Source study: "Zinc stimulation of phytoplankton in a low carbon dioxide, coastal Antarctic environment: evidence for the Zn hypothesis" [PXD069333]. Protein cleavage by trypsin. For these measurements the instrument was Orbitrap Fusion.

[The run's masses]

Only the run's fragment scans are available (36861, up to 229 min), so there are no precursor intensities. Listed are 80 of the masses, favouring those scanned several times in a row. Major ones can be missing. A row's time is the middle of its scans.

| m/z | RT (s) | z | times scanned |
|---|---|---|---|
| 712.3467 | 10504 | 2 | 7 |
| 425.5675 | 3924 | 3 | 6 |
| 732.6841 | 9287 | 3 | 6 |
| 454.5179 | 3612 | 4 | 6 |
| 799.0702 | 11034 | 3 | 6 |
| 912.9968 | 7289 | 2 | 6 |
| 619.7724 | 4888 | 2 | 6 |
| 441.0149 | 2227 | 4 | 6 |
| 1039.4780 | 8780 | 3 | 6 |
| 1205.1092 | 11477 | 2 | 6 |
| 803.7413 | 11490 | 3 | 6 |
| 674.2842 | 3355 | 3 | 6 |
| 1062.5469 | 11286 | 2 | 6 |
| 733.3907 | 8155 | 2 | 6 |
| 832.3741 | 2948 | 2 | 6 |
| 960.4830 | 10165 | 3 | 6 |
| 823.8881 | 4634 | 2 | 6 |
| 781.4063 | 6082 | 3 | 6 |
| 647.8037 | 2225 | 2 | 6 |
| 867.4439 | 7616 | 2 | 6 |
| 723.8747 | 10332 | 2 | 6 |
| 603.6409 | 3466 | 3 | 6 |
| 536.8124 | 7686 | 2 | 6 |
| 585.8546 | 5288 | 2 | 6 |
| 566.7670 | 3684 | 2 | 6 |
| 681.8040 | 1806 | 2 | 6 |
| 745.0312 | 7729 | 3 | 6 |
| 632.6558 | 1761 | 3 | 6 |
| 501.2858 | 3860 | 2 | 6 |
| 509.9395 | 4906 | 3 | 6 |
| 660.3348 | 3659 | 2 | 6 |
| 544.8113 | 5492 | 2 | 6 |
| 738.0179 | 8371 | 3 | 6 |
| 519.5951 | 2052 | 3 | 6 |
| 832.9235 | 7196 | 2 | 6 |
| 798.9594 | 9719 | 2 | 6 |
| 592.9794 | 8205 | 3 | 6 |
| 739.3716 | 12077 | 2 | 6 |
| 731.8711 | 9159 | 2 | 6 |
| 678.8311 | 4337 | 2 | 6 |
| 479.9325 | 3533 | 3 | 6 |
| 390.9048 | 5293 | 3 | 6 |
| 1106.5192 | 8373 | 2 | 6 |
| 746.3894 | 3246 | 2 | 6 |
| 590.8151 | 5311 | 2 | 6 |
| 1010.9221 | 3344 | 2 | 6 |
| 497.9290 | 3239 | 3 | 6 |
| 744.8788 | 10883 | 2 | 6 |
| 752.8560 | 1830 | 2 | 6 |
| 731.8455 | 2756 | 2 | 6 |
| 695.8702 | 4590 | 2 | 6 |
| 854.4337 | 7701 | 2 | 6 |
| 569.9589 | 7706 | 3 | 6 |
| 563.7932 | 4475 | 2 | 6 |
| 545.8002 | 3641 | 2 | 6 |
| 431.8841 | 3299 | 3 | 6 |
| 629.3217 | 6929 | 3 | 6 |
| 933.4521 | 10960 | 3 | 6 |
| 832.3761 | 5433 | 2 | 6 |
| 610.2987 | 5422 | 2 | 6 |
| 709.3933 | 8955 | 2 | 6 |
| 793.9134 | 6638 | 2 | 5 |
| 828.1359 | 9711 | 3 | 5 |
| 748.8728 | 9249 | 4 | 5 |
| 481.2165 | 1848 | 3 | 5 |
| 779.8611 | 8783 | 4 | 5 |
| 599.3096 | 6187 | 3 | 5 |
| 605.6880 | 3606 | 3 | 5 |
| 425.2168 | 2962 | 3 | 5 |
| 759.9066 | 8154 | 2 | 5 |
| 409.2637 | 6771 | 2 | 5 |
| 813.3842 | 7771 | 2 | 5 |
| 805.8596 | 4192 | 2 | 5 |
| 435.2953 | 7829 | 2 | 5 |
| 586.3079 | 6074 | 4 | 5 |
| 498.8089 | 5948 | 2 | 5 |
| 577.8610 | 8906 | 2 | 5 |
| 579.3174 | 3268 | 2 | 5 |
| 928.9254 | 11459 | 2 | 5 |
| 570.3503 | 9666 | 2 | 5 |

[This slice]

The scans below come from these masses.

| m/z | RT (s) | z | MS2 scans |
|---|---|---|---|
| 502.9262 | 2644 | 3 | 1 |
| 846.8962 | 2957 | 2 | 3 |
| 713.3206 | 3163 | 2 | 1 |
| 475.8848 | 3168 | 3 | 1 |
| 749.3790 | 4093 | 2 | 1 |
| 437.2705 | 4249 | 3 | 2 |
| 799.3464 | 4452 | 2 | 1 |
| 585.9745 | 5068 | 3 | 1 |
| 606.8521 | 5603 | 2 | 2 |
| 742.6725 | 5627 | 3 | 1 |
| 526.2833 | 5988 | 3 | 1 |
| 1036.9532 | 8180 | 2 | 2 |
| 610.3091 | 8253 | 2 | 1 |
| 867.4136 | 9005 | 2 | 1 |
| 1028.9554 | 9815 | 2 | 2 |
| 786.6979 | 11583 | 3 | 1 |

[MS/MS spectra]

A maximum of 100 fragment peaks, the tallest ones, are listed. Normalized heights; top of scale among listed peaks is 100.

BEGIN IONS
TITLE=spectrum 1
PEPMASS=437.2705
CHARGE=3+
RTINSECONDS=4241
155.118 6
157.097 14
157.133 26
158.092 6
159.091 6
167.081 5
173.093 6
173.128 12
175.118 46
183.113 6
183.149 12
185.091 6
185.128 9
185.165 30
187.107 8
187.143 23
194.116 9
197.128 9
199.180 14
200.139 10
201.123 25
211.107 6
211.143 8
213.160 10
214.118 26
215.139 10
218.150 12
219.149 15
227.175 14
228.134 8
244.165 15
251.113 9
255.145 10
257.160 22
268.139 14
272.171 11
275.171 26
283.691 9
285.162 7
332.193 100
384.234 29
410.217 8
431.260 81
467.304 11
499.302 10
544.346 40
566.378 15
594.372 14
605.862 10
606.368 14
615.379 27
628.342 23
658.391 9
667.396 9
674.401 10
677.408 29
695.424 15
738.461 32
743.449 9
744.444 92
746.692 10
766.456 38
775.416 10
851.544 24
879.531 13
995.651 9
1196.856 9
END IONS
Proposed sequence: VQRPLTAIVGGAK 0.99
What each peak is: 332.193 y4 | 431.260 y5 | 544.346 y6 | 766.456 b7 | 738.461 a7 | 384.234 b3 | 677.408 b6-H2O | 615.379 y7 | 275.171 y3 | 214.118 int. VGG | 201.123 y2-NH3 | 851.544 a8 | 257.160 y3-H2O | 566.378 a5 | 695.424 b6 | 594.372 b5 | 606.368 y12++ isotope | 879.531 b8 | 218.150 y2 | 200.139 a2 | 605.862 y12++ | 228.134 b2 | 211.107 b2-NH3

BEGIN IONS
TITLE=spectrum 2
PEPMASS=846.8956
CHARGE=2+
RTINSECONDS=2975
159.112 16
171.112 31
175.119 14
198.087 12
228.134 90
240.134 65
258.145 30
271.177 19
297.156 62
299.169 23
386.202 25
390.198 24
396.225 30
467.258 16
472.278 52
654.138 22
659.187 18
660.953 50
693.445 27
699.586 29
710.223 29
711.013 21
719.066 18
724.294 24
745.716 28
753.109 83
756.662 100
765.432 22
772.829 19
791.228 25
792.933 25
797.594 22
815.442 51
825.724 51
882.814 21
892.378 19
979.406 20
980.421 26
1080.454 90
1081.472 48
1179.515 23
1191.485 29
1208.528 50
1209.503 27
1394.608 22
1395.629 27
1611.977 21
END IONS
Proposed sequence: AVGASVQTSC(cam)NDLNEK 0.99
What each peak is: 228.134 b3 | 1080.454 y9 | 1208.528 y10 | 171.112 b2 | 258.145 y2-H2O | 1191.485 y10-NH3 | 386.202 b5 | 390.198 y3 | 299.169 b4 | 1394.608 y12 | 979.406 y8 | 892.378 y7 | 271.177 a4 | 467.258 b6-H2O

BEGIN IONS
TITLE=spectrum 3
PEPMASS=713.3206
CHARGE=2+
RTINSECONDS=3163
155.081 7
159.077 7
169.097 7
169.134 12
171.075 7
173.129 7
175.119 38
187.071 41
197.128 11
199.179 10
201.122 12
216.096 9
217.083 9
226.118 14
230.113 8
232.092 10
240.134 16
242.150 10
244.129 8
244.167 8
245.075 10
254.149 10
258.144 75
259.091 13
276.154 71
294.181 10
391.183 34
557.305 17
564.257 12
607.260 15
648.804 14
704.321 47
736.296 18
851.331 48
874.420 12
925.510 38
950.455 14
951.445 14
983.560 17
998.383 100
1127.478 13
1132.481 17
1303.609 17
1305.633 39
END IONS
Proposed sequence: EGLKFDESEDEK 0.99
What each peak is: 998.383 y8 | 258.144 y2-H2O | 276.154 y2 | 851.331 y7 | 704.321 precursor-H2O++ | 187.071 b2 | 391.183 y3 | 736.296 y6 | 557.305 b5-H2O | 1132.481 b10-H2O | 607.260 y5 | 648.804 y11++ | 245.075 int. DE | 217.083 int. ES | 159.077 a2

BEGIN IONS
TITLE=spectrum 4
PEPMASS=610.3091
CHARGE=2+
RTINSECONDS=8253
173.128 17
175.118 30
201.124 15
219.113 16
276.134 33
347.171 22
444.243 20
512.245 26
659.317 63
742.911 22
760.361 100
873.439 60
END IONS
Proposed sequence: GAFALTFSYSR 0.99
What each peak is: 760.361 y6 | 659.317 y5 | 873.439 y7 | 276.134 b3 | 175.118 y1 | 512.245 y4 | 347.171 b4 | 219.113 int. AF

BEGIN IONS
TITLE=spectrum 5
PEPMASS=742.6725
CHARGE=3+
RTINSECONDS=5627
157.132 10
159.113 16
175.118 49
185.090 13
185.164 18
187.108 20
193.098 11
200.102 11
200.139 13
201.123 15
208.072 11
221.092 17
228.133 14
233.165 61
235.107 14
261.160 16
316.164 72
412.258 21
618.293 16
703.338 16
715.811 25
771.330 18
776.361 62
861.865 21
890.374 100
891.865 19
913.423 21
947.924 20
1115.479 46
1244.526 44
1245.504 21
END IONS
Proposed sequence: VSFIGYESVESDHGTGGNTNR 0.99
What each peak is: 890.374 y17++ | 316.164 b3-H2O | 776.361 y8 | 233.165 int. FI-CO | 175.118 y1 | 1115.479 y11 | 1244.526 y12 | 715.811 y14++ | 913.423 y9 | 861.865 y16++ | 187.108 b2 | 771.330 y15-H2O++ | 221.092 int. GY | 618.293 y6 | 159.113 a2 | 261.160 int. FI | 235.107 int. SF | 193.098 int. GY-CO

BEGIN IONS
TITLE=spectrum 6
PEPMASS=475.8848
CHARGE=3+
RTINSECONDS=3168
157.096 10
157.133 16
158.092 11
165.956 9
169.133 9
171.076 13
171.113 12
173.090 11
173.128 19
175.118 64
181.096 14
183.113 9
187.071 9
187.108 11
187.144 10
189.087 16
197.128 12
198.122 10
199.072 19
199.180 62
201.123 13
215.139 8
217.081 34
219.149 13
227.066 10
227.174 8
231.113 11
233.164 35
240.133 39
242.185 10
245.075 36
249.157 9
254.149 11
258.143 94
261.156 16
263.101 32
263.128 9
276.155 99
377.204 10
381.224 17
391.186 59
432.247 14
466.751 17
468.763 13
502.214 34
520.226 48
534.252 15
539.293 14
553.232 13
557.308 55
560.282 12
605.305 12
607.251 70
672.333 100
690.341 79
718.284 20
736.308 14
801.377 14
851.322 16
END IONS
Same neutral mass as scan 3, at another charge and at about the same time. Recurring here: scan 3's b2, y2, y3, y5, y6 and y7.
Proposed sequence: EGLKFDESEDEK 0.99
What each peak is: 672.333 b6-H2O | 276.155 y2 | 258.143 y2-H2O | 690.341 b6 | 607.251 y5 | 391.186 y3 | 557.308 b5-H2O | 520.226 y4 | 245.075 int. DE | 217.081 int. ES | 502.214 y4-H2O | 263.101 int. FD | 718.284 y6-H2O | 199.072 int. ES-H2O | 851.322 y7 | 189.087 int. ES-CO | 736.308 y6 | 801.377 b7-H2O | 171.113 int. GL | 227.066 int. DE-H2O | 242.185 int. LK | 187.071 b2

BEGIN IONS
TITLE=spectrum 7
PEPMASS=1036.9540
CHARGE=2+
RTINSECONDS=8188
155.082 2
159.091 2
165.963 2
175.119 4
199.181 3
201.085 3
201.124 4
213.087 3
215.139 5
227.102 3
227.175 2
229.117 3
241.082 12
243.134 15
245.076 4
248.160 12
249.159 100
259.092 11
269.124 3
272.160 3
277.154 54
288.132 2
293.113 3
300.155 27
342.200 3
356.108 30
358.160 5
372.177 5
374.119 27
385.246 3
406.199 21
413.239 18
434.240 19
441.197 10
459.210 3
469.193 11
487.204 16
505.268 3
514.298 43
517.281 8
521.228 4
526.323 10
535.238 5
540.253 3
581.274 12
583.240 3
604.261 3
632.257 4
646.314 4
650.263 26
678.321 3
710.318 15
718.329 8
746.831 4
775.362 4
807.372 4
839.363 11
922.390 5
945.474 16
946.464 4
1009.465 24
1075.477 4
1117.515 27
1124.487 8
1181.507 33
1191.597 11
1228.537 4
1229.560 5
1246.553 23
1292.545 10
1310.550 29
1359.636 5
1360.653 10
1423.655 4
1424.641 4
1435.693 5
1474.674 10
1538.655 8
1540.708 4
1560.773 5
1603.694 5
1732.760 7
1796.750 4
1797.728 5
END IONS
Proposed sequence: YIEEDIEGDGLEEM(ox)WTK 0.99
What each peak is: 249.159 a2 | 277.154 b2 | 1181.507 y10 | 356.108 int. EED-H2O | 1310.550 y11 | 374.119 int. EED | 300.155 int. IEG | 1117.515 y10-CH4SO | 650.263 b5 | 1009.465 y8 | 1246.553 y11-CH4SO | 406.199 b3 | 434.240 y3 | 487.204 int. IEED | 243.134 int. IE | 710.318 y5 | 241.082 int. EE-H2O | 581.274 y4 | 248.160 y2 | 259.092 int. EE | 839.363 y6 | 1292.545 y11-H2O | 1474.674 y13-CH4SO | 1538.655 y13 | 1124.487 y9 | 1732.760 y15-CH4SO | 535.238 b4 | 358.160 int. EDI | 215.139 int. IE-CO | 1359.636 y12-CH4SO | 372.177 int. IEE | 632.257 b5-H2O | 245.076 int. ED | 1423.655 y12 | 1796.750 y15 | 646.314 y5-CH4SO | 201.124 int. DI-CO | 775.362 y6-CH4SO | 229.117 int. DI | 288.132 int. WT | 159.091 immonium W

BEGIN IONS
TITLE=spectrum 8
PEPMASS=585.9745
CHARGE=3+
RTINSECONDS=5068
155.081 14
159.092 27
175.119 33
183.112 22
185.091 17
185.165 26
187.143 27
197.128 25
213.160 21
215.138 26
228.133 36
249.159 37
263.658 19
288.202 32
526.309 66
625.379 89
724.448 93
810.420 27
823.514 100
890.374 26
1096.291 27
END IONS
Proposed sequence: AGVM(ox)AN(deam)GDTVVVVHTIR 0.90
What each peak is: 823.514 y7 | 724.448 y6 | 625.379 y5 | 526.309 y4 | 228.133 b3 | 175.119 y1 | 288.202 y2 | 187.143 int. TI-CO | 215.138 int. TI | 197.128 int. TI-H2O | 263.658 y4++

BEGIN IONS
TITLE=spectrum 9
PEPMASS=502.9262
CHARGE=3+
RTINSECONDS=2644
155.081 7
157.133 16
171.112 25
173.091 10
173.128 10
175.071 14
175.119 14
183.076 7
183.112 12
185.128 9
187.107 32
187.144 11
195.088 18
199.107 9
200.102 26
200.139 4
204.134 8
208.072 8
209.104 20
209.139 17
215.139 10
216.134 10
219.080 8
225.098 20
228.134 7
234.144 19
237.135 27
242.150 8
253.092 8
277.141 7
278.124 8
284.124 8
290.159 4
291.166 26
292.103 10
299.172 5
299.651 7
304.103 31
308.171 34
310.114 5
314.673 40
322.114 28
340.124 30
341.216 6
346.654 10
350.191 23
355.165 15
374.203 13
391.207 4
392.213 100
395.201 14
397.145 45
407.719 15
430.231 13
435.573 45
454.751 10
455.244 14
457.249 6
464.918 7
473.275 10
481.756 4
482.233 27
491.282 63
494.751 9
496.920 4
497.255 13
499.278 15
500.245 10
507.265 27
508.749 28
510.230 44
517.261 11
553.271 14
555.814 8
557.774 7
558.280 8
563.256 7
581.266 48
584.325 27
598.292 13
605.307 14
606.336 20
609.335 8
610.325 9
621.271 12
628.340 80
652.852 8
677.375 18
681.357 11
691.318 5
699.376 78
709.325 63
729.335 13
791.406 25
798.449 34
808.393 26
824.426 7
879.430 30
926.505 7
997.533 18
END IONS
Proposed sequence: DSHGIAQVAHVTGSK 0.99
What each peak is: 392.213 y4 | 628.340 y6 | 699.376 y7 | 709.325 b7 | 491.282 y5 | 581.266 b6 | 397.145 b4 | 435.573 y13+++ | 510.230 b5 | 314.673 y6++ | 308.171 int. HGI | 798.449 y8 | 340.124 b3 | 879.430 b9 | 322.114 b3-H2O | 508.749 b10++ | 482.233 a5 | 237.135 int. HV | 584.325 y12++ | 291.166 y3 | 808.393 b8 | 200.102 int. AQ | 171.112 int. GI | 350.191 y7++ | 225.098 int. SH | 209.104 int. AH | 234.144 y2 | 997.533 y10 | 195.088 int. HG | 209.139 int. HV-CO | 157.133 int. IA-CO | 499.278 y10++ | 355.165 b7++ | 455.244 y9-NH3++ | 175.071 a2 | 553.271 a6 | 395.201 int. SHGI | 497.255 precursor-NH3+++ | 374.203 y4-H2O | 216.134 y2-H2O | 346.654 b7-NH3++ | 473.275 y5-H2O | 454.751 y9-H2O++ | 185.128 int. IA | 610.325 y6-H2O | 555.814 y11++ | 652.852 y13++ | 558.280 b11++ | 242.150 int. GIA | 228.134 int. QV | 926.505 y9 | 563.256 b6-H2O | 691.318 b7-H2O | 299.172 int. AQV | 496.920 precursor-H2O+++ | 200.139 int. QV-CO

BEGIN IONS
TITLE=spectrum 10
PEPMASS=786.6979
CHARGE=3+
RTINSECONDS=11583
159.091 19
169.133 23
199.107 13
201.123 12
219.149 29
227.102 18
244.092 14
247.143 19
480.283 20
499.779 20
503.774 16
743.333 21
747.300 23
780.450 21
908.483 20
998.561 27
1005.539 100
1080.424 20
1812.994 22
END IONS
Proposed sequence: VFISDNC(cam)DELC(cam)PEWLSFVK 0.90
What each peak is: 1005.539 y8 | 219.149 a2 | 1080.424 b9 | 908.483 y7 | 480.283 y4 | 247.143 b2 | 159.091 immonium W | 227.102 int. PE | 199.107 int. PE-CO | 201.123 int. IS

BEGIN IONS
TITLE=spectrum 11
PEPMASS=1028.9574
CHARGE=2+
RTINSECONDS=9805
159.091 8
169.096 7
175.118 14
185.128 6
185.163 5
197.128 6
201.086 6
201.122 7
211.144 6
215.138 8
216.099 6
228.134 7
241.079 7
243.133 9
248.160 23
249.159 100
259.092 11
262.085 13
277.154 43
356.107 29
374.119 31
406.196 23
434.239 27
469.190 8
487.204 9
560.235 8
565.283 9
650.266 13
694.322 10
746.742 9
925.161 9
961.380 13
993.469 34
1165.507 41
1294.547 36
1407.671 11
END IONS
Compared with scan 7, the neutral mass is about 15.99 Da lighter. Recurring here: that scan's b2, b3, b5, y2 and y3. Shifted by that mass: scan 7's y4 to 565.283, y5 to 694.322, y8 to 993.469, y10 to 1165.507, y11 to 1294.547.
Proposed sequence: YIEEDIEGDGLEEMWTK 0.99
What each peak is: 249.159 a2 | 277.154 b2 | 1165.507 y10 | 1294.547 y11 | 993.469 y8 | 374.119 int. EED | 356.107 int. EED-H2O | 434.239 y3 | 248.160 y2 | 406.196 b3 | 650.266 b5 | 259.092 int. EE | 694.322 y5 | 487.204 int. IEED | 243.133 int. IE | 565.283 y4 | 159.091 immonium W | 215.138 int. IE-CO | 241.079 int. EE-H2O

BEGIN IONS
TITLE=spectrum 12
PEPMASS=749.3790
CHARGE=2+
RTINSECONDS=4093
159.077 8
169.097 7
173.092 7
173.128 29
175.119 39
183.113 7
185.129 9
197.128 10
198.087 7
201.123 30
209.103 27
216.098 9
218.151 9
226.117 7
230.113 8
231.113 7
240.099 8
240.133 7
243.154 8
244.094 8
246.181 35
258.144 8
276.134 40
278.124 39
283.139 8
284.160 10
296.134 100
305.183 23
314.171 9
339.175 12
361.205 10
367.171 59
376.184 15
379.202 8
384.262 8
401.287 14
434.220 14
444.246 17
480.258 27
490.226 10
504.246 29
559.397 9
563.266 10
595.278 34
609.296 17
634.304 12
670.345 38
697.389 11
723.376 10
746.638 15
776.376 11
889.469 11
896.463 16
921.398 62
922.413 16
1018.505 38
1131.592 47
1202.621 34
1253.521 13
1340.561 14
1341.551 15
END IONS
Proposed sequence: SAHALELAAAEESAK 0.99
What each peak is: 296.134 b3 | 367.171 b4 | 1131.592 y11 | 278.124 b3-H2O | 1018.505 y10 | 670.345 y13++ | 1202.621 y12 | 201.123 y2-NH3 | 209.103 int. AH | 480.258 b5 | 305.183 y3 | 609.296 b6 | 434.220 y4 | 634.304 y6 | 339.175 a4 | 889.469 y9 | 776.376 y8 | 563.266 y5 | 185.129 int. AL | 314.171 int. ALE | 218.151 y2 | 159.077 b2

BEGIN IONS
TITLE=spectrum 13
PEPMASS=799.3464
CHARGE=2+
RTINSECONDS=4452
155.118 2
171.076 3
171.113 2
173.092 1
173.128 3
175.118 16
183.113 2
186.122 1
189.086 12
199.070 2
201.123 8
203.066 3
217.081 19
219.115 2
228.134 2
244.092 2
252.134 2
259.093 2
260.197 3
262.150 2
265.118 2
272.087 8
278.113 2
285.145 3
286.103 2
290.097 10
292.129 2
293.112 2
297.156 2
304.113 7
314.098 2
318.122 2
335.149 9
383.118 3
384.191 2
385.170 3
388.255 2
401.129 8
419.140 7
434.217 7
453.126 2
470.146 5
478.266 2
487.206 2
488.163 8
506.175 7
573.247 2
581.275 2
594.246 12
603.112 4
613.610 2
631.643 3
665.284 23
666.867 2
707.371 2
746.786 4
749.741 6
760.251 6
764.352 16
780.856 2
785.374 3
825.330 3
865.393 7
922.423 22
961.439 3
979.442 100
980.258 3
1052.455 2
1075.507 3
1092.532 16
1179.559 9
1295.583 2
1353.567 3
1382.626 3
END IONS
Proposed sequence: SESDSIGGTVAC(cam)VC(cam)R 0.90
What each peak is: 979.442 y9 | 665.284 y5 | 922.423 y8 | 217.081 b2 | 1092.532 y10 | 764.352 y6 | 175.118 y1 | 594.246 y4 | 189.086 a2 | 290.097 int. SDS | 1179.559 y11 | 335.149 y2 | 401.129 b4-H2O | 488.163 b5-H2O | 201.123 int. SI | 272.087 int. SDS-H2O | 865.393 y7 | 419.140 b4 | 304.113 b3 | 434.217 y3 | 506.175 b5 | 203.066 int. SD | 173.128 int. SI-CO | 961.439 y9-H2O | 1075.507 y10-NH3 | 286.103 b3-H2O | 318.122 y2-NH3 | 581.275 y11-H2O++ | 171.113 int. IG | 228.134 int. IGG | 199.070 b2-H2O | 183.113 int. SI-H2O

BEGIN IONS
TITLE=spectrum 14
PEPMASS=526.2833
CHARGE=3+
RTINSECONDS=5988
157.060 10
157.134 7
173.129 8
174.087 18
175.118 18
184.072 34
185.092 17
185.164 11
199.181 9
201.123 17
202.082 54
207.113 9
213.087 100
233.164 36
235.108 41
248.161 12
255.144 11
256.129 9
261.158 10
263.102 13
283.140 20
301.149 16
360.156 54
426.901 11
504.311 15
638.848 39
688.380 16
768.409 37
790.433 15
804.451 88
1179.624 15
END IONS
Proposed sequence: NSVPDFISNVK(me)NTK 0.35
What each peak is: 213.087 int. PD | 804.451 y7 | 360.156 int. PDF | 202.082 b2 | 235.108 int. DF-CO | 638.848 y11++ | 233.164 int. FI-CO | 184.072 b2-H2O | 283.140 b3-H2O | 174.087 a2 | 201.123 int. IS | 185.092 int. PD-CO | 688.380 y12++ | 301.149 b3 | 504.311 y4 | 1179.624 y10 | 263.102 int. DF | 248.161 y2 | 261.158 int. FI | 173.129 int. IS-CO

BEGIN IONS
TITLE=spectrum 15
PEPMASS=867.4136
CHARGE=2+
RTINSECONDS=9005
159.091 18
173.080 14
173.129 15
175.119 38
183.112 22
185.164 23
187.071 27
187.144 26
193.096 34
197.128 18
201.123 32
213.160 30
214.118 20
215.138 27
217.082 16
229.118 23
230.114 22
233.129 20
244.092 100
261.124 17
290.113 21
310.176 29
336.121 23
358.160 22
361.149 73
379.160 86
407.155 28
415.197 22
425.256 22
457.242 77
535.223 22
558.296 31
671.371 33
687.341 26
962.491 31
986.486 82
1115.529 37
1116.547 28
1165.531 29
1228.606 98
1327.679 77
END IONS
Proposed sequence: unknown

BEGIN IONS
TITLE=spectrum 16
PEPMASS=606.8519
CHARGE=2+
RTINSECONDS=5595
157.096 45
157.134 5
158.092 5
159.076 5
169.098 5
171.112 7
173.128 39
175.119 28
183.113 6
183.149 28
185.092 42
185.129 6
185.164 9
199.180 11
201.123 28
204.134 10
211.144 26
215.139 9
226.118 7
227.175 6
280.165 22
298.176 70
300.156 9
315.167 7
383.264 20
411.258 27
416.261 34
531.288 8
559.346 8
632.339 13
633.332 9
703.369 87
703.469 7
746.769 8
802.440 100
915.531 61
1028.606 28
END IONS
Proposed sequence: AP(ox)ILVATDVAAR 0.70
What each peak is: 802.440 y8 | 703.369 y7 | 298.176 b3 | 915.531 y9 | 157.096 a2 | 185.092 b2 | 416.261 y4 | 175.119 y1 | 1028.606 y10 | 411.258 b4 | 280.165 b3-H2O | 383.264 a4 | 632.339 y6 | 199.180 int. IL-CO | 531.288 y5 | 171.112 int. VA | 227.175 int. IL | 158.092 y1-NH3

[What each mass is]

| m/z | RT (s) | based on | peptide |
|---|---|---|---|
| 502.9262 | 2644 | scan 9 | DSHGIAQVAHVTGSK |
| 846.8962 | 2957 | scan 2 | AVGASVQTSC(cam)NDLNEK |
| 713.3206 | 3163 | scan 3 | EGLKFDESEDEK |
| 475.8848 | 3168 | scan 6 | EGLKFDESEDEK |
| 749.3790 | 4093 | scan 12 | SAHALELAAAEESAK |
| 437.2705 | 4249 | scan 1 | VQRPLTAIVGGAK |
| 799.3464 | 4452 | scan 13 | SESDSIGGTVAC(cam)VC(cam)R |
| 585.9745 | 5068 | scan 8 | AGVM(ox)AN(deam)GDTVVVVHTIR |
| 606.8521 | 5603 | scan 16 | AP(ox)ILVATDVAAR (uncertain) |
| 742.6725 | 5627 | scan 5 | VSFIGYESVESDHGTGGNTNR |
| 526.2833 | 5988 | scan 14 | NSVPDFISNVK(me)NTK (only a guess) |
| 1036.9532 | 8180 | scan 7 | YIEEDIEGDGLEEM(ox)WTK |
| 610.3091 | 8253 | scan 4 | GAFALTFSYSR |
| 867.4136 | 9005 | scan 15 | no label |
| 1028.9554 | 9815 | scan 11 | YIEEDIEGDGLEEMWTK |
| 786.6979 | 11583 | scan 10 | VFISDNC(cam)DELC(cam)PEWLSFVK |